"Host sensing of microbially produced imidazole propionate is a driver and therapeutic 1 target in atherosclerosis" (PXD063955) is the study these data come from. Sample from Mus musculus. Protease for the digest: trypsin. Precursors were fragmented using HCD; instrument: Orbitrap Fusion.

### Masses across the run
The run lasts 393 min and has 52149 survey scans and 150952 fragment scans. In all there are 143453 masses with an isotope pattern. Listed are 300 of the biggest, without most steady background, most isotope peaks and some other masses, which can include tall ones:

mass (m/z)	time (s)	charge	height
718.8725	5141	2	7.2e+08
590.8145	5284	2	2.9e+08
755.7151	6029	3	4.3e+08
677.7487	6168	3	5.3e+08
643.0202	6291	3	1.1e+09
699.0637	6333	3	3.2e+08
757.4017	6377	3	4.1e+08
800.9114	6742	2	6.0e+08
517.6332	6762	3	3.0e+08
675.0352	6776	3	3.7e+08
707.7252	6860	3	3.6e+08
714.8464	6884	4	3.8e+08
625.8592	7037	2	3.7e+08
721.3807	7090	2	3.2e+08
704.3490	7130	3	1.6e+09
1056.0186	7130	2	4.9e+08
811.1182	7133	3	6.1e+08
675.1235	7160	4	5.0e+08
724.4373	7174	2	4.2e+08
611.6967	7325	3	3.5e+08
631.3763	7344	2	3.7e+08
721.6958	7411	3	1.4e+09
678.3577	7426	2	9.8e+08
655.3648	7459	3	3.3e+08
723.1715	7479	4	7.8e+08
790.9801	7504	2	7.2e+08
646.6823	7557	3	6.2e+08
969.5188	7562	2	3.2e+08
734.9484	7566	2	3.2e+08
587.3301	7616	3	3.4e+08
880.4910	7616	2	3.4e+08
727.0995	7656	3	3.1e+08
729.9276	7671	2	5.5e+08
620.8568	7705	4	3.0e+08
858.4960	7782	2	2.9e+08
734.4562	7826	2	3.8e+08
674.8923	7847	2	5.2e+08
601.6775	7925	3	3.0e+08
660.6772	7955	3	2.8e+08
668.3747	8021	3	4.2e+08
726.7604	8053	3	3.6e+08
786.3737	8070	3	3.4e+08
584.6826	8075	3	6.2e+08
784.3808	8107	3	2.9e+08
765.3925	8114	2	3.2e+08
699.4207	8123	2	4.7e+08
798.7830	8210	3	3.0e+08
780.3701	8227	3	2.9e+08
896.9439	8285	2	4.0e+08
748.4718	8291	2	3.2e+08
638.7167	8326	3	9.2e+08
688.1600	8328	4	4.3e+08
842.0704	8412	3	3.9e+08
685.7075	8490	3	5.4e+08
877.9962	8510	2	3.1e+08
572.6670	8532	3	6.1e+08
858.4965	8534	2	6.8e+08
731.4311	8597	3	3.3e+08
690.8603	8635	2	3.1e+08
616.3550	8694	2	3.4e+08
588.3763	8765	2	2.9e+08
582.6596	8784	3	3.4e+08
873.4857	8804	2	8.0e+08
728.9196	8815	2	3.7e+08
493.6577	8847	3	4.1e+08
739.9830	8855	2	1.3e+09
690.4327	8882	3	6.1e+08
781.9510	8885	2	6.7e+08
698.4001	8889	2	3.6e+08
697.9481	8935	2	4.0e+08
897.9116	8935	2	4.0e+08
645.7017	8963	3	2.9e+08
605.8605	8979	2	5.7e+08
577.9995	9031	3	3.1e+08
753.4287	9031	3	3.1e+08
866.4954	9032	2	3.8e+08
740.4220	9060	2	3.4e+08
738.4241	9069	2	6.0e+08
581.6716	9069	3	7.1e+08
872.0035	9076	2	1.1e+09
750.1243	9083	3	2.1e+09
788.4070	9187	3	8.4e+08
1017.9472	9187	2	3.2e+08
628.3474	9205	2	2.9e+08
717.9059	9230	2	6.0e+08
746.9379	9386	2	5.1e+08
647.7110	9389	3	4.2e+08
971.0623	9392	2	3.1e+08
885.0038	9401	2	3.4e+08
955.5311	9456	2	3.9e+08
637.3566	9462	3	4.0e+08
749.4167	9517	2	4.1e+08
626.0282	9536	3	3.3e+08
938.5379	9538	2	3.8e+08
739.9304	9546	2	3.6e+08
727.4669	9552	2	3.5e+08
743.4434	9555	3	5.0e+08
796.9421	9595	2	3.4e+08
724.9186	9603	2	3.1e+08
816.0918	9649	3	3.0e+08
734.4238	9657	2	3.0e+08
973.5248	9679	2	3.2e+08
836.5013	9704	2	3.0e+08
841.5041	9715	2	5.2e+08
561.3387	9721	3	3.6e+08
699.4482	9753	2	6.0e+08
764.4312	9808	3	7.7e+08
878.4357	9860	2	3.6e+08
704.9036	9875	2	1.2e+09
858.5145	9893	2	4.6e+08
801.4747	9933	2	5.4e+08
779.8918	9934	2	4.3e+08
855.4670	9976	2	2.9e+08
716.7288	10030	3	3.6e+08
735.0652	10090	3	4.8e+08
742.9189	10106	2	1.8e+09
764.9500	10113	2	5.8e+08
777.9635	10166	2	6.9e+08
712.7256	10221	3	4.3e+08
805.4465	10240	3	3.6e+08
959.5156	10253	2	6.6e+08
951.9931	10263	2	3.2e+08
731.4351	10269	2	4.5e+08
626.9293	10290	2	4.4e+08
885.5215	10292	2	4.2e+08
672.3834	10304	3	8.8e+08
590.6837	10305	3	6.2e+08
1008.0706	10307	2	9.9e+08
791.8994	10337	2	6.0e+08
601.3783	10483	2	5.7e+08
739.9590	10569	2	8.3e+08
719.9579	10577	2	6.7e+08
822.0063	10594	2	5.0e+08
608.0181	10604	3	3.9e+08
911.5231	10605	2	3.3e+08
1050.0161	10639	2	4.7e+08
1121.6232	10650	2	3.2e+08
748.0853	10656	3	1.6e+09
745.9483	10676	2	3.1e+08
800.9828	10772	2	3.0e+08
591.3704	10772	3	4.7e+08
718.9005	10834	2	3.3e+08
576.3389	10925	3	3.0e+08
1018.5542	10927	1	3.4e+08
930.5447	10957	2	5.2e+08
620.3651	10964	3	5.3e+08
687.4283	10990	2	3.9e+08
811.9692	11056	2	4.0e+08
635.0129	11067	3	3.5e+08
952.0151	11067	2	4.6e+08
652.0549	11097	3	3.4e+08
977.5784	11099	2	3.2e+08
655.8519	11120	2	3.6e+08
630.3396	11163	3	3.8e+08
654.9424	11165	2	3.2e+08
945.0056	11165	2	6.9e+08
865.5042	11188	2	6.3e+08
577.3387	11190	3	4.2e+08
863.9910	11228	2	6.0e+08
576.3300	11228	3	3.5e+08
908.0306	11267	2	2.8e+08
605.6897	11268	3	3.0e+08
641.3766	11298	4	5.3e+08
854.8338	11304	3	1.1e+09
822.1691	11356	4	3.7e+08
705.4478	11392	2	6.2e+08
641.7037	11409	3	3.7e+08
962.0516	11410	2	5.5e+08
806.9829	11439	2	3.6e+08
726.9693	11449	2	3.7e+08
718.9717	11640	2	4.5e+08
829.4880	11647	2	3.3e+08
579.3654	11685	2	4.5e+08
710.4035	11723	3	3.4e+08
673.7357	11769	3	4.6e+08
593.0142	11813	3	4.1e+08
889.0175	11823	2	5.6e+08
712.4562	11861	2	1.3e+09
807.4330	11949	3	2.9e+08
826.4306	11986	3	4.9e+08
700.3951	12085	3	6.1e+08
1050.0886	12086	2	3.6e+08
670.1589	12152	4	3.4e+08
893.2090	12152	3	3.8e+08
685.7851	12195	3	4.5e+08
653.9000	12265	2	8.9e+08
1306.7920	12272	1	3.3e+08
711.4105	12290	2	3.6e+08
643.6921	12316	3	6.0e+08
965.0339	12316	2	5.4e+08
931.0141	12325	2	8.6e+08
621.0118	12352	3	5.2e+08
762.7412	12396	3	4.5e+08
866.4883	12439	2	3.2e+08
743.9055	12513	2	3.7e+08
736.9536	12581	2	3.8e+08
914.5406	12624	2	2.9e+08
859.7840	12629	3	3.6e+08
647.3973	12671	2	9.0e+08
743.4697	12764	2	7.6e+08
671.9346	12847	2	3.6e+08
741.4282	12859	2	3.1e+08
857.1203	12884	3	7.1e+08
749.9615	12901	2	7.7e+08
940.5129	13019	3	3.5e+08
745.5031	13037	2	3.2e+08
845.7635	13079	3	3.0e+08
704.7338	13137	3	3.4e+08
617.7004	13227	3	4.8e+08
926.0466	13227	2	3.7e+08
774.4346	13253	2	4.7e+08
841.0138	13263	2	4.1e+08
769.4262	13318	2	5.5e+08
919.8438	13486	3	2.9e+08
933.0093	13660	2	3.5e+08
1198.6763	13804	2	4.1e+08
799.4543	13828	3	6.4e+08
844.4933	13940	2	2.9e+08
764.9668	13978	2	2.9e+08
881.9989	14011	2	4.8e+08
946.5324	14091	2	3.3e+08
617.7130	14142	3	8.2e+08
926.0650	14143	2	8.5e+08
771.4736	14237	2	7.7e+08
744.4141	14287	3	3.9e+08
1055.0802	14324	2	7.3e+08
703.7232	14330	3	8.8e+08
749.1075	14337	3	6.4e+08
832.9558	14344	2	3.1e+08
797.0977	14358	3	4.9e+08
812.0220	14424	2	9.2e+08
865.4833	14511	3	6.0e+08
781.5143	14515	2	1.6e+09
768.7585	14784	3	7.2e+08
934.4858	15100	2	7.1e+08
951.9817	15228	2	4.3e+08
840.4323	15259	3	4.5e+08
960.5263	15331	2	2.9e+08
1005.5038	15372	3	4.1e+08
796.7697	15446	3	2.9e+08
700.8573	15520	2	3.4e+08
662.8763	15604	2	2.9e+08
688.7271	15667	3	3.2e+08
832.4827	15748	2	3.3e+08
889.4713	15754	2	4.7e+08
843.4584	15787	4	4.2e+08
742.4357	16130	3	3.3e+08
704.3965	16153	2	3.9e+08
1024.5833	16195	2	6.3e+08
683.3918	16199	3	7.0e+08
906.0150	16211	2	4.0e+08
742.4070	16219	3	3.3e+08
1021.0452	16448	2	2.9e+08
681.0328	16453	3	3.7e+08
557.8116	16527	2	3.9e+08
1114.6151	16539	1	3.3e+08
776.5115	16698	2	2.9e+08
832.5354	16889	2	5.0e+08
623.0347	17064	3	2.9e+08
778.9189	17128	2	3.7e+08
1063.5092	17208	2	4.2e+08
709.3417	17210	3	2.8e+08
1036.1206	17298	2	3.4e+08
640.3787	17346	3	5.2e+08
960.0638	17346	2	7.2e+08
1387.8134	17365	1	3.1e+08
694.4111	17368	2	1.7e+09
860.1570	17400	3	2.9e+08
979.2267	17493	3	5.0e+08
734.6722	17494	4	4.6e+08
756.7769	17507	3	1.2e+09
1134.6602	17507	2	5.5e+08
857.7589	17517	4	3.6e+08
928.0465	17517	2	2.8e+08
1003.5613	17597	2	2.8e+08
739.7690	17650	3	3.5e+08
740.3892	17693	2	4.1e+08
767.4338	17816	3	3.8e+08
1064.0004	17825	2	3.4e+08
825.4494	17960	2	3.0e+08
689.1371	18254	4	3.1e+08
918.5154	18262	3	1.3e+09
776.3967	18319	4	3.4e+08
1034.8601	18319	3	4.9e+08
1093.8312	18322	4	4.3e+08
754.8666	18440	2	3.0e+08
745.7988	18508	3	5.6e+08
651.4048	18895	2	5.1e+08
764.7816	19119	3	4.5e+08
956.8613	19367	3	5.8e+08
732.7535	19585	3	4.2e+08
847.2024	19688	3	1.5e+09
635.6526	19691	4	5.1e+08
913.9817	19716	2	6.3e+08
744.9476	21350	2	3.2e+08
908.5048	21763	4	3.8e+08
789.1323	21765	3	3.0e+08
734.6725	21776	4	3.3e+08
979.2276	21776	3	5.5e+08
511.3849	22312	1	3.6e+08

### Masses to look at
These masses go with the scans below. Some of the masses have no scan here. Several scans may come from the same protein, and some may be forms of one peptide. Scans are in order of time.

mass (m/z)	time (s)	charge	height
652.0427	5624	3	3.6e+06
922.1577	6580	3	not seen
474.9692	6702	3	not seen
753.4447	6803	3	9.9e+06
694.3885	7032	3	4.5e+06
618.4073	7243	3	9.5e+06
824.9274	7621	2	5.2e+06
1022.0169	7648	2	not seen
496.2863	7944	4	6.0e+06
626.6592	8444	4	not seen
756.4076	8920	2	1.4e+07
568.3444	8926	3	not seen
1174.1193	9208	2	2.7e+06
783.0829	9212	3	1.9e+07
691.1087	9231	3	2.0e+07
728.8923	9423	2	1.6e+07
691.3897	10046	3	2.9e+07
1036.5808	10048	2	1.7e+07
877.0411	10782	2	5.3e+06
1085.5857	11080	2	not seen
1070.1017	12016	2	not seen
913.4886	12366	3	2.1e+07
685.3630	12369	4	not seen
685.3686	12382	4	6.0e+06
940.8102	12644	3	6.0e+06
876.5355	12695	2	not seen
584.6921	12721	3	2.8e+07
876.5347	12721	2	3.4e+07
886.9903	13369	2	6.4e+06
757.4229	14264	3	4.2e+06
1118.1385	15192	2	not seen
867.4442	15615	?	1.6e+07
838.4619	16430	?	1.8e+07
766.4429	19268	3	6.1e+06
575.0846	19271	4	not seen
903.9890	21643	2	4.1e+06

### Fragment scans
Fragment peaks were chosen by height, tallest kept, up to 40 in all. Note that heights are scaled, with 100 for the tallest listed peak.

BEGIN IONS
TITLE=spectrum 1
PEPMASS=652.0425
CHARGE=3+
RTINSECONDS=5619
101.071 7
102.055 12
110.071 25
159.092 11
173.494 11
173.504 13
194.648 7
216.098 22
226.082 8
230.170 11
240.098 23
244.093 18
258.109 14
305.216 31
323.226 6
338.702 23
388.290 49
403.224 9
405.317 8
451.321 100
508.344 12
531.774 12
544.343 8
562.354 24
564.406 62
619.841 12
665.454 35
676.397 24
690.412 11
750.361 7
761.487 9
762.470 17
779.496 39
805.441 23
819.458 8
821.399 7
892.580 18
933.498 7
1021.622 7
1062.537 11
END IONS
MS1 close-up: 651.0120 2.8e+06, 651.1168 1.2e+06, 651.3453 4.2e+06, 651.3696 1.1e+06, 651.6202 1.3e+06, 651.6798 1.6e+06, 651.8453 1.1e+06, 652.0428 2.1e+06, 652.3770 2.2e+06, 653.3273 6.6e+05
Peak labels: 451.32 (y1 +K[TMTpro]), 564.41 (y2 +L), 665.45 (y3 +T), 779.50 (y4 +N), 892.58 (y5 +L), 1021.62 (y6 +E), 244.09 (b2 +NE), 676.40 (b3 +K[TMTpro]), 338.70 (b3(2+)), 805.44 (b4 +E), 403.22 (b4(2+)), 933.50 (b5 +Q), 1062.54 (b6 +E), 531.77 (b6(2+)), 761.49 (y4-H2O), 762.47 (y4-NH3), 226.08 (b2-H2O), 216.10 (a2), 240.10 (internal-EQ-H2O), 258.11 (internal-EQ), 544.34 (internal-EK[TMTpro]-H2O), 562.35 (internal-EK[TMTpro]), 690.41 (internal-K[TMTpro]EQ), 819.46 (internal-EK[TMTpro]EQ), 101.07 (imm. Q), 102.06 (imm. E), 305.22 (whole tag)
Suggested sequence: NEK[TMTpro]EQELNTLK[TMTpro]
Match probability: 0.99

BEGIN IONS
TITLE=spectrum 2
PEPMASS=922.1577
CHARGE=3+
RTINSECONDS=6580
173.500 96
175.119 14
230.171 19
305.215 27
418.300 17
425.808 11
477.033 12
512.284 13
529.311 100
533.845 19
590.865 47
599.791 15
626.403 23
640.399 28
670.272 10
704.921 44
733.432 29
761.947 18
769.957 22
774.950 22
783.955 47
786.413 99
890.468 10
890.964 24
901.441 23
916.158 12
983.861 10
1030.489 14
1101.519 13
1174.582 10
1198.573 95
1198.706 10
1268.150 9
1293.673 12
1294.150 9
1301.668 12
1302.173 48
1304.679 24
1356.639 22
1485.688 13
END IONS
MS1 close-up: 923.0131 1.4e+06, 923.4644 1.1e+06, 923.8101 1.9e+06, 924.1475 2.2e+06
Peak labels: 175.12 (y1 +R), 529.31 (y5), 786.41 (y8 +GAE), 901.44 (y9 +D), 1030.49 (y10 +E), 1101.52 (y11 +A), 1198.57 (y12 +P), 599.79 (y12(2+)), 1356.64 (y14 +GT), 1485.69 (y15 +E), 418.30 (b1 +[TMTpro]-I), 425.81 (b2(2+) +K[TMTpro]), 533.85 (b4(2+) +SE), 590.87 (b5(2+) +N), 640.40 (b6(2+) +V), 704.92 (b7(2+) +E), 733.43 (b8(2+) +G), 783.96 (b9(2+) +T), 512.28 (y5-NH3), 774.95 (b9-H2O(2+)), 916.16 (p-H2O(3+)), 305.22 (whole tag)
Suggested sequence: [TMTpro]-IK[TMTpro]SENVEGTPAEDGAEPGSLR
Match probability: 0.99

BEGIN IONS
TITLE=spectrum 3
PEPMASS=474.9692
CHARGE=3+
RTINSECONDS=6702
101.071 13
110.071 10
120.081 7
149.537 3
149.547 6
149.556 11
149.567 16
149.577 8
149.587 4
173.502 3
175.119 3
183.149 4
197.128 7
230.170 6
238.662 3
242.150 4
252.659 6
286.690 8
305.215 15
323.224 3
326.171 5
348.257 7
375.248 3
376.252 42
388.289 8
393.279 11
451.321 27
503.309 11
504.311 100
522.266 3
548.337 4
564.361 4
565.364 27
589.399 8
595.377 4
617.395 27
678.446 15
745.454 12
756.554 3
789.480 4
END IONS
Peak labels: 451.32 (y1 +K[TMTpro]), 565.36 (y2 +N), 678.45 (y3 +L), 376.25 (b1 +[TMTpro]-A), 504.31 (b2 +Q), 617.40 (b3 +I), 745.45 (b4 +Q), 548.34 (y2-NH3), 789.48 (y4-NH3), 348.26 (a1), 589.40 (a3), 242.15 (internal-QI), 101.07 (imm. Q), 305.22 (whole tag)
Suggested sequence: [TMTpro]-AQIQLNK[TMTpro]
Match probability: 0.98

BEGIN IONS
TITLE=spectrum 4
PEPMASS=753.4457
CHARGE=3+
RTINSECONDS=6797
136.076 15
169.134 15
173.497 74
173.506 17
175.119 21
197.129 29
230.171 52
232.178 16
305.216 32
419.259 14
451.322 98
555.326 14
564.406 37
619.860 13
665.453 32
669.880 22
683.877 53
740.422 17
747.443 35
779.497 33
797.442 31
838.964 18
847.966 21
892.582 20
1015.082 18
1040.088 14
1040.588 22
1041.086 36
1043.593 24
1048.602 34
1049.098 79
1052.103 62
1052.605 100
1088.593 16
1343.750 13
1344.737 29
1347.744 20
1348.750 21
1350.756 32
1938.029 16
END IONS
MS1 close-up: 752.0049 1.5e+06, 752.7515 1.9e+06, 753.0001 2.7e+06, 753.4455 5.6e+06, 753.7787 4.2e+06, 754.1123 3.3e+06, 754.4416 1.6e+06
Relative to scan 1, this peptide measures about 304.21 Da heavier. Shared peaks include that scan's y1, y2, y3, y4 and y5. Moved by the same mass, divided by the ion's charge: scan 1's b4(2+) to 555.33, b6(2+) to 683.88.
Peak labels: 451.32 (y1 +K[TMTpro]), 564.41 (y2 +L), 665.45 (y3 +T), 779.50 (y4 +N), 892.58 (y5 +L), 419.26 (b1 +[TMTpro]-N), 555.33 (b4(2+) +EK[TMTpro]E), 683.88 (b6(2+) +QE), 740.42 (b7(2+) +L), 797.44 (b8(2+) +N), 847.97 (b9(2+) +T), 1348.75 (b6-H2O), 838.96 (b9-H2O(2+)), 747.44 (p-H2O(3+)), 305.22 (whole tag)
Suggested sequence: [TMTpro]-NEK[TMTpro]EQELNTLK[TMTpro]
Match probability: 0.99

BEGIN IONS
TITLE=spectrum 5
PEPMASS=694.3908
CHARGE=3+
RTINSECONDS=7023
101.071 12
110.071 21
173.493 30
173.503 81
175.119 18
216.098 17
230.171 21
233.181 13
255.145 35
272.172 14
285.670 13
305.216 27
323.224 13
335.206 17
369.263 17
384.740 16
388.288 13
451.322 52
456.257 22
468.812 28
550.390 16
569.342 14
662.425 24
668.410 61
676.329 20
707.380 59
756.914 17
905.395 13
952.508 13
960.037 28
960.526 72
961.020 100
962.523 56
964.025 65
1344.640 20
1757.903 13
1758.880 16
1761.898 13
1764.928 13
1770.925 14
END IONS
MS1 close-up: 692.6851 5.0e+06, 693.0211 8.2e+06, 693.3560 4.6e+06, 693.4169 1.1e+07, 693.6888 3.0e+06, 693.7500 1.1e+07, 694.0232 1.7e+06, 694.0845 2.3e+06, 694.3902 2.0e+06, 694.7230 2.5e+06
Peak labels: 175.12 (y1 +R), 272.17 (y2 +P), 456.26 (y4 +PS), 569.34 (y5 +L), 668.41 (y6 +V), 1344.64 (y12), 369.26 (b1(2+) +[TMTpro]-K[TMTpro]), 468.81 (b3(2+) +AQ), 707.38 (b7(2+)), 756.91 (b8(2+) +V), 255.15 (y2-NH3), 101.07 (imm. Q), 305.22 (whole tag)
Suggested sequence: [TMTpro]-K[TMTpro]AQMC[Carbamidomethyl]ADVLPSPR
Match probability: 0.99

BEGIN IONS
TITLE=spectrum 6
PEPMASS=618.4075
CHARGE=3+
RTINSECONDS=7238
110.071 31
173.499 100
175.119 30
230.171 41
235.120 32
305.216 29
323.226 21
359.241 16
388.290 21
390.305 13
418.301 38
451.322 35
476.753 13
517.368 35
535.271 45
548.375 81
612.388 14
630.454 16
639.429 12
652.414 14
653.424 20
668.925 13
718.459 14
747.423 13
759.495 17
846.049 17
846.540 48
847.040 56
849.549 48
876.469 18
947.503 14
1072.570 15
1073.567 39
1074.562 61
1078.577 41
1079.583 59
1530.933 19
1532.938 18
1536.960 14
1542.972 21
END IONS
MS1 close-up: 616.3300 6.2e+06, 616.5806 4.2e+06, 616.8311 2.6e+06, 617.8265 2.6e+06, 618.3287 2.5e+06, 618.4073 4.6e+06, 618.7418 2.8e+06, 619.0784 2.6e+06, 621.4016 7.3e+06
Peak labels: 451.32 (y1 +K[TMTpro]), 548.38 (y2 +P), 612.39 (y5(2+) +ENK[TMTpro]), 668.93 (y6(2+) +I), 718.46 (y7(2+) +V), 418.30 (b1 +[TMTpro]-I), 517.37 (b2 +V), 630.45 (b3 +I), 759.50 (b4 +E), 653.42 (b6(2+) +NK[TMTpro]), 390.31 (a1), 305.22 (whole tag)
Suggested sequence: [TMTpro]-IVIENK[TMTpro]PK[TMTpro]
Match probability: 0.99

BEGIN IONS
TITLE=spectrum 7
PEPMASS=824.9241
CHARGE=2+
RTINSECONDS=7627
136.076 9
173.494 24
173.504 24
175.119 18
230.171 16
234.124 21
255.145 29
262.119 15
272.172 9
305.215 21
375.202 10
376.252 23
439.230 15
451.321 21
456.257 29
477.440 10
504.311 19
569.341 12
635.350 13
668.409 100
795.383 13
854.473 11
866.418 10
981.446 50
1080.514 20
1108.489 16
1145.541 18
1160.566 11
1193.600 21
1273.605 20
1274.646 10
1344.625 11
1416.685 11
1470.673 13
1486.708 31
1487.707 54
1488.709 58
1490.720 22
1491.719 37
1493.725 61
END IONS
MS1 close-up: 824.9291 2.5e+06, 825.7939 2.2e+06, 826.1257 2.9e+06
Against scan 5, the neutral mass is about 432.32 Da lighter. The peaks in common include that scan's y1, y2, y4, y5 and y6.
Peak labels: 175.12 (y1 +R), 272.17 (y2 +P), 456.26 (y4 +PS), 569.34 (y5 +L), 668.41 (y6 +V), 854.47 (y8 +AD), 1145.54 (y10 +MC[Carbamidomethyl]), 1273.61 (y11 +Q), 376.25 (b1 +[TMTpro]-A), 504.31 (b2 +Q), 635.35 (b3 +M), 795.38 (b4 +C[Carbamidomethyl]), 866.42 (b5 +A), 981.45 (b6 +D), 1080.51 (b7 +V), 1193.60 (b8 +L), 255.15 (y2-NH3), 439.23 (y4-NH3), 305.22 (whole tag)
Suggested sequence: [TMTpro]-AQMC[Carbamidomethyl]ADVLPSPR
Match probability: 0.90

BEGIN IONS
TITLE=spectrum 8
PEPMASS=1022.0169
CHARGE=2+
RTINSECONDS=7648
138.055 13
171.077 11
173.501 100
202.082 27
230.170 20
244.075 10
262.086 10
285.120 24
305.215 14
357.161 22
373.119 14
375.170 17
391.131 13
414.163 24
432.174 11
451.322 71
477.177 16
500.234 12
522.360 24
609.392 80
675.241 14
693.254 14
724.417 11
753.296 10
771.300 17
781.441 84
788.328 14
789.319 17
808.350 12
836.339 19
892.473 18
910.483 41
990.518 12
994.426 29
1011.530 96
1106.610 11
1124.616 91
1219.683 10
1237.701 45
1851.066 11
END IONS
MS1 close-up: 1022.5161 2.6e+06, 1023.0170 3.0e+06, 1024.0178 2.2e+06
Peak labels: 451.32 (y1 +K[TMTpro]), 522.36 (y2 +A), 609.39 (y3 +S), 724.42 (y4 +D), 781.44 (y5 +G), 910.48 (y6 +E), 1011.53 (y7 +T), 1124.62 (y8 +L), 1237.70 (y9 +I), 202.08 (b2 +NS), 432.17 (b4 +TE), 693.25 (b6 +C[Carbamidomethyl]T), 892.47 (y6-H2O), 1106.61 (y8-H2O), 1219.68 (y9-H2O), 285.12 (b3-H2O), 414.16 (b4-H2O), 675.24 (b6-H2O), 788.33 (b7-H2O), 789.32 (b7-NH3), 244.08 (internal-C[Carbamidomethyl]T-H2O), 262.09 (internal-C[Carbamidomethyl]T), 357.16 (internal-C[Carbamidomethyl]TL-H2O), 373.12 (internal-TEC[Carbamidomethyl]-H2O), 375.17 (internal-C[Carbamidomethyl]TL), 391.13 (internal-TEC[Carbamidomethyl]), 305.22 (whole tag)
Suggested sequence: NSTEC[Carbamidomethyl]TLILTEGDSAK[TMTpro]
Match probability: 0.99

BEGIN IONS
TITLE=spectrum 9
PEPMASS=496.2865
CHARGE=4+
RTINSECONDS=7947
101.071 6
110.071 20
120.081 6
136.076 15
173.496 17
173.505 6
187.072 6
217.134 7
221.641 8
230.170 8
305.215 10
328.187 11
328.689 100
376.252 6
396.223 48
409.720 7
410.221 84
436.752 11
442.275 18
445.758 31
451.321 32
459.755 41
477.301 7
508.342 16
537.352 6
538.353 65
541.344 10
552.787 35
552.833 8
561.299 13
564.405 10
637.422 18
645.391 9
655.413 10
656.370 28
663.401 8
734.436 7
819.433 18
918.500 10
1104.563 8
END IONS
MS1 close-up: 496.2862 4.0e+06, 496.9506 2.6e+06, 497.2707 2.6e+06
Peak labels: 451.32 (y1 +K[TMTpro]), 538.35 (y2 +S), 637.42 (y3 +V), 442.28 (b1 +[TMTpro]-H), 221.64 (b1(2+)), 541.34 (b2 +V), 656.37 (b3 +D), 328.69 (b3(2+)), 819.43 (b4 +Y), 410.22 (b4(2+)), 918.50 (b5 +V), 459.76 (b5(2+)), 1104.56 (b7 +AD), 552.79 (b7(2+)), 187.07 (internal-AD), 101.07 (imm. Q), 110.07 (imm. H), 136.08 (imm. Y), 305.22 (whole tag)
Suggested sequence: [TMTpro]-HVDYVADQIVSK[TMTpro]
Match probability: 0.99

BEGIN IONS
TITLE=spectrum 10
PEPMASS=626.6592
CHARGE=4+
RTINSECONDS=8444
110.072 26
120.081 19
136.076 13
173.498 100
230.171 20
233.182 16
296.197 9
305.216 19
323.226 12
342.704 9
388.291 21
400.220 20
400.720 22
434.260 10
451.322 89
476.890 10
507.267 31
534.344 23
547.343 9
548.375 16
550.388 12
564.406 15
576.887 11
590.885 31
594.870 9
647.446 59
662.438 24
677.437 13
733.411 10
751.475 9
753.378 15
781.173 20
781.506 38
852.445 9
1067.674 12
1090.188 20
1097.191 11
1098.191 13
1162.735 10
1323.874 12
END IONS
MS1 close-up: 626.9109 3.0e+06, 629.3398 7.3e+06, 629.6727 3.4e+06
Peak labels: 451.32 (y1 +K[TMTpro]), 550.39 (y2 +V), 647.45 (y3 +P), 1323.87 (y6 +PFK[TMTpro]), 662.44 (y6(2+)), 1067.67 (b4), 534.34 (b4(2+)), 590.89 (b5(2+) +L), 677.44 (internal-PFK[TMTpro]), 120.08 (imm. F), 305.22 (whole tag)
Suggested sequence: [TMTpro]-K[TMTpro]QTTLPFK[TMTpro]PVK[TMTpro]
Match probability: 0.99

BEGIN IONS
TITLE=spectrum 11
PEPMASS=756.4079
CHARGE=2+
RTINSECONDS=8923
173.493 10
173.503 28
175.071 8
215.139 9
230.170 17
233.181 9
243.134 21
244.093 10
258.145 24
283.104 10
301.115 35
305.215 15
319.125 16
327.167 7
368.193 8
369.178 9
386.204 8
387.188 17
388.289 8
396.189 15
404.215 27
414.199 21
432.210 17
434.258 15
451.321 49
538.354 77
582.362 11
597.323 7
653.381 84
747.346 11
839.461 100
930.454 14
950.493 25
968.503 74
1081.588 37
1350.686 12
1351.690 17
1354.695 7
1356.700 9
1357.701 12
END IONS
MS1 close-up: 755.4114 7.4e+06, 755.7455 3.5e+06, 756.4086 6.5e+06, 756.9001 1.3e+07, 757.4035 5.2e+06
Peak labels: 451.32 (y1 +K[TMTpro]), 582.36 (y2 +M), 434.26 (b1 +[TMTpro]-E), 597.32 (b2 +Y), 930.45 (b5 +FAD), 305.22 (whole tag)
Suggested sequence: [TMTpro]-EYFADMK[TMTpro]
Match probability: 0.90

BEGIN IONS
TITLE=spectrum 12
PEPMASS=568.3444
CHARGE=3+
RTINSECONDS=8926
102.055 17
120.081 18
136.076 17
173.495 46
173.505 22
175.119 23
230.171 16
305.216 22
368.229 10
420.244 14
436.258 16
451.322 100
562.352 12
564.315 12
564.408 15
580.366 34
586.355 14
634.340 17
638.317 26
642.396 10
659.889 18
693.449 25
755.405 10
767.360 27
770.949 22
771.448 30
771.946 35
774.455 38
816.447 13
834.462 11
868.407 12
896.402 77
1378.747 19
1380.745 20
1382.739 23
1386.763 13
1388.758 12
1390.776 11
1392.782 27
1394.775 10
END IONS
Peak labels: 175.12 (y1 +R), 642.40 (y8(2+)), 420.24 (b1 +[TMTpro]-D), 586.36 (b5(2+)), 659.89 (b6(2+) +F), 368.23 (y3-NH3), 834.46 (y7-NH3), 120.08 (imm. F), 136.08 (imm. Y), 305.22 (whole tag)
Suggested sequence: [TMTpro]-DK[TMTpro]YGVFPLR
Match probability: 0.90

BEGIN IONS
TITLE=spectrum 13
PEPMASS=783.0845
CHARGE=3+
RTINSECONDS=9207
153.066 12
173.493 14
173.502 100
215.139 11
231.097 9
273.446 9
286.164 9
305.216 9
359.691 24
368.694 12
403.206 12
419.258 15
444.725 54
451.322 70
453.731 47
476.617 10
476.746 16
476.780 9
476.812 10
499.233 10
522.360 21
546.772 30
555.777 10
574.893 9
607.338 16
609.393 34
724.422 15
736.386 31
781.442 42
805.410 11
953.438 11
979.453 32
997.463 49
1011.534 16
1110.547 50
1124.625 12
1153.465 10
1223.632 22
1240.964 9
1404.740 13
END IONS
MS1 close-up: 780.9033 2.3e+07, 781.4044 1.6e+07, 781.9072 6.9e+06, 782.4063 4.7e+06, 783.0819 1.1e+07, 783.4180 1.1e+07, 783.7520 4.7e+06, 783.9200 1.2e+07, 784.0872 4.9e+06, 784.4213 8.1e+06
Relative to scan 8, this peptide measures about 304.21 Da heavier. Recurring here: that scan's y1, y2, y3, y4, y5, y7 and y8. Moved by the same mass: that scan's b4 to 736.39, b6 to 997.46.
Peak labels: 451.32 (y1 +K[TMTpro]), 522.36 (y2 +A), 609.39 (y3 +S), 724.42 (y4 +D), 781.44 (y5 +G), 1011.53 (y7 +TE), 1124.63 (y8 +L), 419.26 (b1 +[TMTpro]-N), 607.34 (b3 +ST), 736.39 (b4 +E), 997.46 (b6 +C[Carbamidomethyl]T), 1110.55 (b7 +L), 1223.63 (b8 +I), 979.45 (b6-H2O), 215.14 (internal-TL), 231.10 (internal-TE), 305.22 (whole tag)
Suggested sequence: [TMTpro]-NSTEC[Carbamidomethyl]TLILTEGDSAK[TMTpro]
Match probability: 0.99

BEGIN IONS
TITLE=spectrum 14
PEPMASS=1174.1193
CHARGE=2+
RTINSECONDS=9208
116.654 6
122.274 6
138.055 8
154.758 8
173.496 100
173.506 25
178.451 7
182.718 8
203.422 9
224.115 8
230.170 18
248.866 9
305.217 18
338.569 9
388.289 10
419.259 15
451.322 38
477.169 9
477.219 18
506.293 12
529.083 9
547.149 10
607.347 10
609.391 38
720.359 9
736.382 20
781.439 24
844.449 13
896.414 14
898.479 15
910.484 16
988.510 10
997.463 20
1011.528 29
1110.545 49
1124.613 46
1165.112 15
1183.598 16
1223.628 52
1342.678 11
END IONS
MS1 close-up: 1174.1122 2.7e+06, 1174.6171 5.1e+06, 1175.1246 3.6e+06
The same neutral mass as scan 13, in a different charge state and at about the same time. The peaks in common include scan 13's b6, b7, b8, y1, y3, y5, y7 and y8.
Peak labels: 451.32 (y1 +K[TMTpro]), 609.39 (y3 +SA), 781.44 (y5 +GD), 910.48 (y6 +E), 1011.53 (y7 +T), 1124.61 (y8 +L), 419.26 (b1 +[TMTpro]-N), 506.29 (b2 +S), 736.38 (b4 +TE), 896.41 (b5 +C[Carbamidomethyl]), 997.46 (b6 +T), 1110.55 (b7 +L), 1223.63 (b8 +I), 1165.11 (p-H2O(2+)), 305.22 (whole tag)
Suggested sequence: [TMTpro]-NSTEC[Carbamidomethyl]TLILTEGDSAK[TMTpro]
Match probability: 0.99

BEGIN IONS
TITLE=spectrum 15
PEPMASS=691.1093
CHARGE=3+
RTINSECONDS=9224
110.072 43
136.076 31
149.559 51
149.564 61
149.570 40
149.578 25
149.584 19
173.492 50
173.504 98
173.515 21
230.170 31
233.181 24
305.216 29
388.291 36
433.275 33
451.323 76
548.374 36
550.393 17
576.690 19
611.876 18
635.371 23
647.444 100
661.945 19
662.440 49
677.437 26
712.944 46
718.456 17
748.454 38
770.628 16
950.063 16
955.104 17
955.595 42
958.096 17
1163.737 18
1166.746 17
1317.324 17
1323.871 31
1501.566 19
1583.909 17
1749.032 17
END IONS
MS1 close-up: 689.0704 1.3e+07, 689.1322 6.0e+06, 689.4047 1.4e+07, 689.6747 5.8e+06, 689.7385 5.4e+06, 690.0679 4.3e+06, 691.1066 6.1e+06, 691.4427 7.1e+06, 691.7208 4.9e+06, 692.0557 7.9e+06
Against scan 10, the neutral mass is about 432.30 Da lighter. Shared peaks include that scan's y1, y2, y3, y6 and y6(2+). Shifted by that mass: that scan's b4 to 635.37 (b3 here).
Peak labels: 451.32 (y1 +K[TMTpro]), 550.39 (y2 +V), 647.44 (y3 +P), 1323.87 (y6 +PFK[TMTpro]), 662.44 (y6(2+)), 433.28 (b1 +[TMTpro]-Q), 635.37 (b3 +TT), 748.45 (b4 +L), 712.94 (b7(2+) +PFK[TMTpro]), 677.44 (internal-PFK[TMTpro]), 305.22 (whole tag)
Suggested sequence: [TMTpro]-QTTLPFK[TMTpro]PVK[TMTpro]
Match probability: 0.99

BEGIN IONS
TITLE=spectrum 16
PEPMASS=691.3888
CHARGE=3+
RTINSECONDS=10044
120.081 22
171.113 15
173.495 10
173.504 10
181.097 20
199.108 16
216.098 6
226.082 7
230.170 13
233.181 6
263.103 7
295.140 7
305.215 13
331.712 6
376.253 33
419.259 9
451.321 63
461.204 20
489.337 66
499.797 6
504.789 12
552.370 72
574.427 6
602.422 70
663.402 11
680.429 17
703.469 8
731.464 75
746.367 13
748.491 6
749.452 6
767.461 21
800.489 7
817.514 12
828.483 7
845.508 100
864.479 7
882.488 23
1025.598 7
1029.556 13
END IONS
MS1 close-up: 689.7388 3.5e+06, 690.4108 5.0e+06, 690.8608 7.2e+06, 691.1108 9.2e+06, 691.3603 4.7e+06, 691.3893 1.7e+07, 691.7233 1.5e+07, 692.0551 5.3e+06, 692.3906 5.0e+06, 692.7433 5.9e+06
Peak labels: 451.32 (y1 +K[TMTpro]), 552.37 (y2 +T), 680.43 (y3 +Q), 767.46 (y4 +S), 882.49 (y5 +D), 1029.56 (y6 +F), 376.25 (b1 +[TMTpro]-A), 489.34 (b2 +L), 602.42 (b3 +I), 731.46 (b4 +E), 845.51 (b5 +N), 663.40 (y3-NH3), 331.71 (y3-H2O(2+)), 749.45 (y4-H2O), 864.48 (y5-H2O), 828.48 (b5-NH3), 1025.60 (b7-H2O), 574.43 (a3), 703.47 (a4), 817.51 (a5), 171.11 (internal-PT-CO), 181.10 (internal-PT-H2O), 199.11 (internal-PT), 216.10 (internal-SQ), 263.10 (internal-FD), 461.20 (internal-PTFD), 120.08 (imm. F), 305.22 (whole tag)
Suggested sequence: [TMTpro]-ALIENPTFDSQTK[TMTpro]
Match probability: 0.99

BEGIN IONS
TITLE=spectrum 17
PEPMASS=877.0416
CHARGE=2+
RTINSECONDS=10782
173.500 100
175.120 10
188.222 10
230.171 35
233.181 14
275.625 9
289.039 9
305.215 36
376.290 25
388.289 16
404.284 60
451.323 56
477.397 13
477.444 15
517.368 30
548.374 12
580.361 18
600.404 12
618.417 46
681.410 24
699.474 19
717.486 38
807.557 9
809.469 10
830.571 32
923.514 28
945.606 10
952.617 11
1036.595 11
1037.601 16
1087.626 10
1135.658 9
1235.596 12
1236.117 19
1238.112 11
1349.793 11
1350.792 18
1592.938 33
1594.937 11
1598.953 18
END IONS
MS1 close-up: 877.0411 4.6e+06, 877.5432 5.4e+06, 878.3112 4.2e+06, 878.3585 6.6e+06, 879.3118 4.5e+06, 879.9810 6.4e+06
Peak labels: 451.32 (y1 +K[TMTpro]), 404.28 (b1 +[TMTpro]-V), 517.37 (b2 +L), 618.42 (b3 +T), 717.49 (b4 +V), 830.57 (b5 +I), 600.40 (b3-H2O), 699.47 (b4-H2O), 376.29 (a1), 305.22 (whole tag)
Suggested sequence: [TMTpro]-VLTVINQTQK[TMTpro] isolated at M+1
Match probability: 0.40
Close rivals: [TMTpro]-VLTVGDRTGVK[TMTpro] (0.30)
Another sequence also explains some of the peaks.

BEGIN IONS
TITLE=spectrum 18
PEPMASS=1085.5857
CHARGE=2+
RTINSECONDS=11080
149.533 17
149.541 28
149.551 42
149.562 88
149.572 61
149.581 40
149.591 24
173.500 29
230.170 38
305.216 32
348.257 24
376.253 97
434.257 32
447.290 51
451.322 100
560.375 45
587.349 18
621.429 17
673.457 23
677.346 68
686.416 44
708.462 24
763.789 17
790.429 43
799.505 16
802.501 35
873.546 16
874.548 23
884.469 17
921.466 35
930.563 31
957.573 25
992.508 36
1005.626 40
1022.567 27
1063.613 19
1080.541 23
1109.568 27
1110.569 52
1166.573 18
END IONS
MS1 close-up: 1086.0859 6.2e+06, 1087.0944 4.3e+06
Peak labels: 451.32 (y1 +K[TMTpro]), 1109.57 (y7), 376.25 (b1 +[TMTpro]-A), 447.29 (b2 +A), 560.38 (b3 +L), 673.46 (b4 +L), 802.50 (b5 +E), 873.55 (b6 +A), 930.56 (b7 +G), 348.26 (a1), 305.22 (whole tag)
Suggested sequence: [TMTpro]-AALLEAGMPESTEDK[TMTpro]
Match probability: 0.99
Probably co-isolated: [TMTpro]-EQDIMASSPSLSGIK[TMTpro], 2+, precursor 1086.09. Ions: 621.43 (y3), 677.35 (b3), 708.46 (y4), 790.43 (b4), 921.47 (b5), 992.51 (b6), 1005.63 (y7), 1166.57 (b8)

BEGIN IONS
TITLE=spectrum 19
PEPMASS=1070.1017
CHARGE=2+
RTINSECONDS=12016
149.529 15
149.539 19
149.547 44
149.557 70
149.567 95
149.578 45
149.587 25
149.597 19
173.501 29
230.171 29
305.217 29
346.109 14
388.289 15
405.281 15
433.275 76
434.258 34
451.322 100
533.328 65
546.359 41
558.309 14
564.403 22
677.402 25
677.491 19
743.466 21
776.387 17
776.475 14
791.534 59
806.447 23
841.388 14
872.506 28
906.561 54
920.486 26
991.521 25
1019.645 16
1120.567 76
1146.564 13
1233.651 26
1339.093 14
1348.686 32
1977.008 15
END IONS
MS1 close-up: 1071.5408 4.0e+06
Peak labels: 451.32 (y1 +K[TMTpro]), 564.40 (y2 +I), 677.49 (y3 +I), 791.53 (y4 +N), 906.56 (y5 +N[Deamidated]), 1019.65 (y6 +I), 433.28 (b1 +[TMTpro]-Q), 546.36 (b2 +I), 677.40 (b3 +M), 806.45 (b4 +E), 920.49 (b5 +N), 991.52 (b6 +A), 1120.57 (b7 +E), 1233.65 (b8 +I), 1348.69 (b9 +N[Deamidated]), 405.28 (a1), 305.22 (whole tag)
Suggested sequence: [TMTpro]-QIMENAEIN[Deamidated]NIIK[TMTpro]
Match probability: 0.99

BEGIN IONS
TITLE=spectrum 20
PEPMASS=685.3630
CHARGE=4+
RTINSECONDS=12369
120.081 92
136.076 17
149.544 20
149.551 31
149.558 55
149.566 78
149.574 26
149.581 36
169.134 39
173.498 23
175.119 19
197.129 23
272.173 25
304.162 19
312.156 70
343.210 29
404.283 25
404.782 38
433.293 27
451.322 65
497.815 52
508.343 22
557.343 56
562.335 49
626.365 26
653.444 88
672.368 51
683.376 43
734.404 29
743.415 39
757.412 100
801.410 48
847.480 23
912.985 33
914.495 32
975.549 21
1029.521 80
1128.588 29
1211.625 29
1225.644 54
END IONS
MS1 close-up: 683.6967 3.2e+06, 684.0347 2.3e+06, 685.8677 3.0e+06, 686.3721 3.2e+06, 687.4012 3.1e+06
Peak labels: 175.12 (y1 +R), 272.17 (y2 +P), 343.21 (y3 +A), 557.34 (y5 +TI), 672.37 (y6 +D), 801.41 (y7 +E), 914.50 (y8 +L), 1029.52 (y9 +D), 1128.59 (y10 +V), 1225.64 (y11 +P), 404.78 (b2(2+) +[TMTpro]-AK[TMTpro]), 433.29 (b3(2+) +G), 497.82 (b4(2+) +E), 562.34 (b5(2+) +E), 626.37 (b6(2+) +Q), 757.41 (b8(2+) +DF), 912.99 (b11(2+) +PVD), 169.13 (internal-PV-CO), 197.13 (internal-PV), 312.16 (internal-PVD), 120.08 (imm. F)
Suggested sequence: [TMTpro]-AK[TMTpro]GEEQDFPVDLEDTIAPR
Match probability: 0.90

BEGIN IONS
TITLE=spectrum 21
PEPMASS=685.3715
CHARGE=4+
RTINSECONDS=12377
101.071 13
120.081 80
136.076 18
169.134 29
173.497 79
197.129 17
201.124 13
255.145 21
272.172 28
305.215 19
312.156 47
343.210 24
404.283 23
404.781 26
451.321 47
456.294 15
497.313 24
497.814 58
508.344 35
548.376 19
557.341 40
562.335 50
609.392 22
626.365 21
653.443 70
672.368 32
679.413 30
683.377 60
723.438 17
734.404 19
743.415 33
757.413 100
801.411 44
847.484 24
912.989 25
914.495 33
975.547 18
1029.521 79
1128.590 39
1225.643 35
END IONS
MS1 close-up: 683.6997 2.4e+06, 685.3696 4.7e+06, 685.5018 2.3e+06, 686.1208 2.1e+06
The same precursor as scan 20 and at about the same time. Shared peaks include scan 20's y3, y5, y6, y7, y8, y9, y10 and y11.
Peak labels: 272.17 (y2 +PR), 343.21 (y3 +A), 456.29 (y4 +I), 557.34 (y5 +T), 672.37 (y6 +D), 801.41 (y7 +E), 914.50 (y8 +L), 1029.52 (y9 +D), 1128.59 (y10 +V), 1225.64 (y11 +P), 404.78 (b2(2+) +[TMTpro]-AK[TMTpro]), 497.81 (b4(2+) +GE), 562.34 (b5(2+) +E), 626.37 (b6(2+) +Q), 757.41 (b8(2+) +DF), 912.99 (b11(2+) +PVD), 255.15 (y2-NH3), 169.13 (internal-PV-CO), 197.13 (internal-PV), 312.16 (internal-PVD), 101.07 (imm. Q), 120.08 (imm. F), 305.22 (whole tag)
Suggested sequence: [TMTpro]-AK[TMTpro]GEEQDFPVDLEDTIAPR
Match probability: 0.99

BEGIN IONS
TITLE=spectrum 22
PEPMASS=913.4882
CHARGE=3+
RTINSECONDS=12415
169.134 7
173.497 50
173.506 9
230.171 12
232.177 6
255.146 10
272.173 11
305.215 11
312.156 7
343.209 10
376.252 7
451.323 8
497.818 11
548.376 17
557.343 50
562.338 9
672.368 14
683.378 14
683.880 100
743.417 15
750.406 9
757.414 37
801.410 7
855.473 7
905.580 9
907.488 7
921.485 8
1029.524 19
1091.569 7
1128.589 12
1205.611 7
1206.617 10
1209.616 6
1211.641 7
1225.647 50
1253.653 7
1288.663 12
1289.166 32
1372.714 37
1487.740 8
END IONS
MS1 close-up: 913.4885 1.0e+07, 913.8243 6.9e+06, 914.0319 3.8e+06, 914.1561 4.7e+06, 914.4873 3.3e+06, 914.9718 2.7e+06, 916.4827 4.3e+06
Same neutral mass as scan 21, in a different charge state. Recurring here: that scan's y2, y3, y5, y6, y7, y9, y10 and y11.
Peak labels: 272.17 (y2 +PR), 343.21 (y3 +A), 557.34 (y5 +TI), 672.37 (y6 +D), 801.41 (y7 +E), 1029.52 (y9 +DL), 1128.59 (y10 +V), 1225.65 (y11 +P), 1372.71 (y12 +F), 1487.74 (y13 +D), 376.25 (b1 +[TMTpro]-A), 497.82 (b4(2+) +K[TMTpro]GE), 562.34 (b5(2+) +E), 683.88 (b7(2+) +QD), 757.41 (b8(2+) +F), 855.47 (b10(2+) +PV), 1091.57 (b14(2+)), 255.15 (y2-NH3), 907.49 (p-H2O(3+)), 312.16 (internal-PVD), 305.22 (whole tag)
Suggested sequence: [TMTpro]-AK[TMTpro]GEEQDFPVDLEDTIAPR
Match probability: 0.99

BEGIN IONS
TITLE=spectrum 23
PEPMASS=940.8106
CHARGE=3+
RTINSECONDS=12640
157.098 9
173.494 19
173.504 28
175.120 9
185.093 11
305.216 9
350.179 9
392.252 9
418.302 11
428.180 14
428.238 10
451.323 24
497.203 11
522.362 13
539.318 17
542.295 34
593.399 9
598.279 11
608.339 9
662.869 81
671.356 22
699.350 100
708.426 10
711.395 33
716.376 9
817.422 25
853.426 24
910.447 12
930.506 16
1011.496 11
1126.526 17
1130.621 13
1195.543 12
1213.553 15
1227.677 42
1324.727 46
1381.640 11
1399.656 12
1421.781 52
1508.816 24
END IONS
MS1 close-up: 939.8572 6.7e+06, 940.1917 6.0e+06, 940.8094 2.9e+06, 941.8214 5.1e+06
Peak labels: 175.12 (y1 +R), 716.38 (y6), 817.42 (y7 +T), 930.51 (y8 +I), 1130.62 (y10 +SI), 1227.68 (y11 +P), 1324.73 (y12 +P), 662.87 (y12(2+)), 1421.78 (y13 +P), 711.40 (y13(2+)), 1508.82 (y14 +S), 392.25 (b1 +[TMTpro]-S), 539.32 (b2 +F), 699.35 (b3 +C[Carbamidomethyl]), 853.43 (b5 +PG), 910.45 (b6 +G), 1011.50 (b7 +T), 1126.53 (b8 +D), 1213.55 (b9 +S), 1399.66 (b11 +VS), 350.18 (y6-NH3(2+)), 1195.54 (b9-H2O), 1381.64 (b11-H2O), 671.36 (a3), 157.10 (internal-SP-CO), 185.09 (internal-SP), 428.18 (internal-PGGTD), 305.22 (whole tag)
Suggested sequence: [TMTpro]-SFC[Carbamidomethyl]PGGTDSVSPPPSIITQENLGR
Match probability: 0.99

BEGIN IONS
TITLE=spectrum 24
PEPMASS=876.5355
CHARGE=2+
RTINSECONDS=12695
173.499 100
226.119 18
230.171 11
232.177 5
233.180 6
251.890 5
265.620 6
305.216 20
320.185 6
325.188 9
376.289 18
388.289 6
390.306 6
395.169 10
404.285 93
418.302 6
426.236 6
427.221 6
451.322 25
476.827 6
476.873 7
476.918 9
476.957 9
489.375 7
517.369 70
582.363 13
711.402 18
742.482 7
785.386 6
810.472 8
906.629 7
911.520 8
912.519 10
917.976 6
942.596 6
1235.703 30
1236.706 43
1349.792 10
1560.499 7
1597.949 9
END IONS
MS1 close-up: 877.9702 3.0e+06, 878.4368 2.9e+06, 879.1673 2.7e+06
Peak labels: 451.32 (y1 +K[TMTpro]), 582.36 (y2 +M), 711.40 (y3 +E), 810.47 (y4 +V), 911.52 (y5 +T), 1235.70 (y8 +PQV), 404.29 (b1 +[TMTpro]-V), 517.37 (b2 +I), 742.48 (b4 +PQ), 942.60 (b6 +VT), 376.29 (a1), 489.38 (a2), 226.12 (internal-PQ), 325.19 (internal-PQV), 426.24 (internal-PQVT), 305.22 (whole tag), 1236.71 (y8 M+1)
Suggested sequence: [TMTpro]-VIPQVTVEMK[TMTpro]
Match probability: 0.99

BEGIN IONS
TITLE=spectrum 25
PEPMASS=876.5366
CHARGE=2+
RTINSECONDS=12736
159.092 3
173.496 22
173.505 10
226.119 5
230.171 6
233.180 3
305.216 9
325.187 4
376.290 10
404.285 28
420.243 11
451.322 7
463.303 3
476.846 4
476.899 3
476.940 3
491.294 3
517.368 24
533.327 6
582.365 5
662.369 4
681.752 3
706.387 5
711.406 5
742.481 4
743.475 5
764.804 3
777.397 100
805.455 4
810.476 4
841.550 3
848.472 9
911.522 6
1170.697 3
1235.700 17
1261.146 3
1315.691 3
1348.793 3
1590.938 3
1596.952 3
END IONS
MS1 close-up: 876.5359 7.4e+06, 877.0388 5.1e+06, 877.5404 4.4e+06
Same precursor as scan 24. The peaks in common include that scan's b2, b4, y1, y2, y3, y4, y5 and y8.
Peak labels: 451.32 (y1 +K[TMTpro]), 582.37 (y2 +M), 711.41 (y3 +E), 810.48 (y4 +V), 911.52 (y5 +T), 1235.70 (y8 +PQV), 1348.79 (y9 +I), 404.29 (b1 +[TMTpro]-V), 517.37 (b2 +I), 742.48 (b4 +PQ), 841.55 (b5 +V), 376.29 (a1), 325.19 (internal-PQV), 305.22 (whole tag)
Suggested sequence: [TMTpro]-VIPQVTVEMK[TMTpro]
Match probability: 0.99

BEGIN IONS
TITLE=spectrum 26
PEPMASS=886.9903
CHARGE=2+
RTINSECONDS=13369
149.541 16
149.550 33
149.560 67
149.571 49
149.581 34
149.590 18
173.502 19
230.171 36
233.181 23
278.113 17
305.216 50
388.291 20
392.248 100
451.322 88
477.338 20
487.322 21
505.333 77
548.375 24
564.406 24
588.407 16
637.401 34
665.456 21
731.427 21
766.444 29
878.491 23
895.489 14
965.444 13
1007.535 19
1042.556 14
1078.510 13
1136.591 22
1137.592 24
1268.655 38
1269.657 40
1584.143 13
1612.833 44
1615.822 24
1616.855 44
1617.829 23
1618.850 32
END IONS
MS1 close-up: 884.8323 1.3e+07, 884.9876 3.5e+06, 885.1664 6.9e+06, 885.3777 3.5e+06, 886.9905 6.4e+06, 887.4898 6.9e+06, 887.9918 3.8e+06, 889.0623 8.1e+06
Peak labels: 451.32 (y1 +K[TMTpro]), 637.40 (y2 +W), 766.44 (y3 +E), 895.49 (y4 +E), 1042.56 (y5 +F), 1268.66 (y7 +PE), 392.25 (b1 +[TMTpro]-S), 505.33 (b2 +L), 731.43 (b4 +PE), 878.49 (b5 +F), 1007.54 (b6 +E), 1136.59 (b7 +E), 487.32 (b2-H2O), 477.34 (a2), 305.22 (whole tag), 1137.59 (b7 M+1), 1269.66 (y7 M+1)
Suggested sequence: [TMTpro]-SLPEFEEWK[TMTpro]
Match probability: 0.99

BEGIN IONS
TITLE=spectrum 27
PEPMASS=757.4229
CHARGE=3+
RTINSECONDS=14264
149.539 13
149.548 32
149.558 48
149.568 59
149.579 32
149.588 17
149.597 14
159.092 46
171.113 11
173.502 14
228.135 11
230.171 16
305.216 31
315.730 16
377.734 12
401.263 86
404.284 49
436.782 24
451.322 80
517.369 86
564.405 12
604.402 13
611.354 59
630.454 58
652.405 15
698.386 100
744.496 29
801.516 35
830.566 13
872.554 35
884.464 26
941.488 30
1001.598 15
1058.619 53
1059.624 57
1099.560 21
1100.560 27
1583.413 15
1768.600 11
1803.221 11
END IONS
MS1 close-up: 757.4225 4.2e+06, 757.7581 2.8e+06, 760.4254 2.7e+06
Peak labels: 451.32 (y1 +K[TMTpro]), 611.35 (y2 +C[Carbamidomethyl]), 698.39 (y3 +S), 884.46 (y4 +W), 941.49 (y5 +G), 1099.56 (y7 +GT), 404.28 (b1 +[TMTpro]-V), 517.37 (b2 +L), 630.45 (b3 +I), 744.50 (b4 +N), 801.52 (b5 +G), 872.55 (b6 +A), 1001.60 (b7 +E), 1058.62 (b8 +G), 171.11 (internal-GI), 228.14 (internal-IN), 159.09 (imm. W), 305.22 (whole tag), 1059.62 (b8 M+1), 1100.56 (y7 M+1)
Suggested sequence: [TMTpro]-VLINGAEGIGTGWSC[Carbamidomethyl]K[TMTpro]
Match probability: 0.99

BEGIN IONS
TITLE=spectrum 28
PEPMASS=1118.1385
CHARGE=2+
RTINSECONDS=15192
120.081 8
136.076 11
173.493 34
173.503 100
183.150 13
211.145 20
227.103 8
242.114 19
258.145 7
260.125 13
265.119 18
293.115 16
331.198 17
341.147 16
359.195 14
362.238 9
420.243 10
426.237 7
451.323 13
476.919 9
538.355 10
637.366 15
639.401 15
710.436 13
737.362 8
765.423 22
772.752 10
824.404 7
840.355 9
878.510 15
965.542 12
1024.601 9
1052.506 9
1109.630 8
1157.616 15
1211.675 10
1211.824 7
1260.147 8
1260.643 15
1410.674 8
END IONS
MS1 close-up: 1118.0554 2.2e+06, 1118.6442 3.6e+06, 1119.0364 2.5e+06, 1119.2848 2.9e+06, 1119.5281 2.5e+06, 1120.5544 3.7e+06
Peak labels: 451.32 (y1 +K[TMTpro]), 538.36 (y2 +S), 639.40 (y3 +T), 710.44 (y4 +A), 1024.60 (y7 +NSI), 362.24 (b1 +[TMTpro]-G), 637.37 (b3 +FQ), 765.42 (b4 +Q), 878.51 (b5 +I), 965.54 (b6 +S), 1211.68 (b8 +FV), 1109.63 (p-NH3(2+)), 242.11 (internal-ATS-H2O), 260.13 (internal-ATS), 120.08 (imm. F)
Suggested sequence: [TMTpro]-GFQQISFVNSIATSK[TMTpro]
Match probability: 0.99

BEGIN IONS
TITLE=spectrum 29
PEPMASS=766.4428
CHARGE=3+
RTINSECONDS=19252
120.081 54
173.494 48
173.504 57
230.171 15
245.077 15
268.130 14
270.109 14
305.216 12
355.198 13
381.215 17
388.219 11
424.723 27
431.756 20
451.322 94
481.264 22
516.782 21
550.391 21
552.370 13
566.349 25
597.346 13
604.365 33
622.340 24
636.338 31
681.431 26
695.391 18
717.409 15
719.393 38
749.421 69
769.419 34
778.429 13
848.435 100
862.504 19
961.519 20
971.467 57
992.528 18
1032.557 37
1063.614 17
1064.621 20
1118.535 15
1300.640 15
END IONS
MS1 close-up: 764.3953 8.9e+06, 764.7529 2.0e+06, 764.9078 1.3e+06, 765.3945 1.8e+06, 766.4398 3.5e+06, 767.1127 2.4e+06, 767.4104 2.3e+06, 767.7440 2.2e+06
Peak labels: 451.32 (y1 +K[TMTpro]), 550.39 (y2 +V), 681.43 (y3 +M), 1063.61 (y7), 636.34 (b3 +[TMTpro]-EMA), 749.42 (b4 +L), 862.50 (b5 +L), 270.11 (internal-PDG), 305.22 (whole tag), 1064.62 (y7 M+1)
Suggested sequence: [TMTpro]-EMALLATSLPDGIMVK[TMTpro]
Match probability: 0.90
Probably co-isolated: [TMTpro]-DLADELALVDVM[Oxidation]EDK[TMTpro], 3+, precursor 767.41. Ions: 566.35 (y2), 604.37 (b3), 695.39 (y3), 719.39 (b4), 848.44 (b5), 961.52 (b6), 1032.56 (b7)

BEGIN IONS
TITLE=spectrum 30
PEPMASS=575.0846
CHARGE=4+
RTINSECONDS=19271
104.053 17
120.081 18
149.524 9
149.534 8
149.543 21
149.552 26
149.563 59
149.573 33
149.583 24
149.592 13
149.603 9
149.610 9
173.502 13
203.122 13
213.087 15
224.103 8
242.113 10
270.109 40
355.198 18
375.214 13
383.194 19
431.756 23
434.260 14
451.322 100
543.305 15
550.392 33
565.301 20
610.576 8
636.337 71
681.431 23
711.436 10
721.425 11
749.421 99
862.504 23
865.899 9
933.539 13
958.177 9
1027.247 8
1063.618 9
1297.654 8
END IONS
The same neutral mass as scan 29, in a different charge state and at about the same time. Shared peaks include scan 29's b3, b4, b5, y1, y2, y3 and y7.
Peak labels: 451.32 (y1 +K[TMTpro]), 550.39 (y2 +V), 681.43 (y3 +M), 1063.62 (y7), 434.26 (b1 +[TMTpro]-E), 565.30 (b2 +M), 636.34 (b3 +A), 749.42 (b4 +L), 862.50 (b5 +L), 933.54 (b6 +A), 721.43 (a4), 213.09 (internal-PD), 270.11 (internal-PDG), 383.19 (internal-LPDG), 104.05 (imm. M)
Suggested sequence: [TMTpro]-EMALLATSLPDGIMVK[TMTpro]
Match probability: 0.99

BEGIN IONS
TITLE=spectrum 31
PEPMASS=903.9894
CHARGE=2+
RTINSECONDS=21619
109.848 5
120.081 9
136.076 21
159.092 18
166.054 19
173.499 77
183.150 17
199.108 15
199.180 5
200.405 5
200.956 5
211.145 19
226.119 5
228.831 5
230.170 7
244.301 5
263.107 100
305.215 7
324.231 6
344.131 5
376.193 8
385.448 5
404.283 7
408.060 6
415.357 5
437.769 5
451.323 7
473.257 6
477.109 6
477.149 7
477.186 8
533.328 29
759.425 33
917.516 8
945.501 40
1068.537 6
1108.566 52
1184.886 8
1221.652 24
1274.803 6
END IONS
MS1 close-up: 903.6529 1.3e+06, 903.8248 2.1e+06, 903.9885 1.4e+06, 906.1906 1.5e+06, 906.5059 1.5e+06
Peak labels: 166.05 (y1 +M[Oxidation]), 263.11 (y2 +P), 376.19 (y3 +I), 404.28 (b1 +[TMTpro]-V), 533.33 (b2 +E), 759.43 (b4 +PE), 945.50 (b5 +W), 1108.57 (b6 +Y), 1221.65 (b7 +I), 199.11 (y2-CH4SO), 183.15 (internal-IP-CO), 211.15 (internal-IP), 324.23 (internal-IPI), 136.08 (imm. Y), 159.09 (imm. W), 305.22 (whole tag)
Suggested sequence: [TMTpro]-VEPEWYIPIIPM[Oxidation]
Match probability: 0.98

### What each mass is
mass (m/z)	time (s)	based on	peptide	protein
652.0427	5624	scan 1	NEK[TMTpro]EQELNTLK[TMTpro]	Top2a
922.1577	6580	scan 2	[TMTpro]-IK[TMTpro]SENVEGTPAEDGAEPGSLR	Top2a
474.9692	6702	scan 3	[TMTpro]-AQIQLNK[TMTpro]	Top2a
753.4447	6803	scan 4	[TMTpro]-NEK[TMTpro]EQELNTLK[TMTpro]	Top2a
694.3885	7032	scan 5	[TMTpro]-K[TMTpro]AQMC[Carbamidomethyl]ADVLPSPR	Top2a
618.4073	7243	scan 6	[TMTpro]-IVIENK[TMTpro]PK[TMTpro]	Top2a
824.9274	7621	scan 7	[TMTpro]-AQMC[Carbamidomethyl]ADVLPSPR	Top2a
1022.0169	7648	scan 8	NSTEC[Carbamidomethyl]TLILTEGDSAK[TMTpro]	Top2a
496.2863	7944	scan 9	[TMTpro]-HVDYVADQIVSK[TMTpro]	Top2a
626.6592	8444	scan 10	[TMTpro]-K[TMTpro]QTTLPFK[TMTpro]PVK[TMTpro]	Top2a
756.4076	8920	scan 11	[TMTpro]-EYFADMK[TMTpro]	Top2a
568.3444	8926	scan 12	[TMTpro]-DK[TMTpro]YGVFPLR	Top2a
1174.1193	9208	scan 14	[TMTpro]-NSTEC[Carbamidomethyl]TLILTEGDSAK[TMTpro]	Top2a
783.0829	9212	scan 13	[TMTpro]-NSTEC[Carbamidomethyl]TLILTEGDSAK[TMTpro]	Top2a
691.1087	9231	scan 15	[TMTpro]-QTTLPFK[TMTpro]PVK[TMTpro]	Top2a
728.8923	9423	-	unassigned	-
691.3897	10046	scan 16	[TMTpro]-ALIENPTFDSQTK[TMTpro]	Top2a
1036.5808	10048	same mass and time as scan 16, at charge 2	[TMTpro]-ALIENPTFDSQTK[TMTpro]	Top2a
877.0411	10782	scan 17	[TMTpro]-VLTVINQTQK[TMTpro] isolated at M+1 (only a guess)	Rpl35, if the peptide is right
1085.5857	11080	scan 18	[TMTpro]-AALLEAGMPESTEDK[TMTpro]	Ube2o
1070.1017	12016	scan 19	[TMTpro]-QIMENAEIN[Deamidated]NIIK[TMTpro]	Top2a (or a close relative)
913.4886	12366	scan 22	[TMTpro]-AK[TMTpro]GEEQDFPVDLEDTIAPR	Top2a
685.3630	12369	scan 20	[TMTpro]-AK[TMTpro]GEEQDFPVDLEDTIAPR	Top2a
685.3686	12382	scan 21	[TMTpro]-AK[TMTpro]GEEQDFPVDLEDTIAPR	Top2a
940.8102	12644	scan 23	[TMTpro]-SFC[Carbamidomethyl]PGGTDSVSPPPSIITQENLGR	Ube2o
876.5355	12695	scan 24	[TMTpro]-VIPQVTVEMK[TMTpro]	Top2a
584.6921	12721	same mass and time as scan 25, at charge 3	[TMTpro]-VIPQVTVEMK[TMTpro]	Top2a
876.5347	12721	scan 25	[TMTpro]-VIPQVTVEMK[TMTpro]	Top2a
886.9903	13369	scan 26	[TMTpro]-SLPEFEEWK[TMTpro]	Top2a
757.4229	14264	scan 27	[TMTpro]-VLINGAEGIGTGWSC[Carbamidomethyl]K[TMTpro]	Top2a
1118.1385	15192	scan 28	[TMTpro]-GFQQISFVNSIATSK[TMTpro]	Top2a
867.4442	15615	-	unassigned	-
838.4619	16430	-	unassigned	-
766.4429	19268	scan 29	[TMTpro]-EMALLATSLPDGIMVK[TMTpro]	Ube2o
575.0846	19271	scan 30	[TMTpro]-EMALLATSLPDGIMVK[TMTpro]	Ube2o
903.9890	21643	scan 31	[TMTpro]-VEPEWYIPIIPM[Oxidation]	Top2a (or a close relative)

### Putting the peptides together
- Scans 1, 2, 3, 4, 5, 6, 7, 8, 9, 10, 11, 12, 13, 14, 15, 16, 19, 20, 21, 22, 24, 25, 26, 27, 28 and 31: 20 peptides of DNA topoisomerase 2-alpha (Top2a, Q01320). These scans cover residues 306-320, 324-335, 365-377, 418-424, 450-465, 478-486, 499-511, 590-598, 625-631, 835-862, 1062-1069, 1146-1156, 1201-1213, 1217-1226, 1237-1257, 1272-1282 and 1487-1505 of its 1528 residues. 2 of the peptides could also come from a close relative.
- Scans 18, 23, 29 and 30: 3 peptides of (E3-independent) E2 ubiquitin-conjugating enzyme UBE2O (Ube2o, Q6ZPJ3). These scans cover residues 307-330, 958-973 and 1274-1288 of its 1288 residues.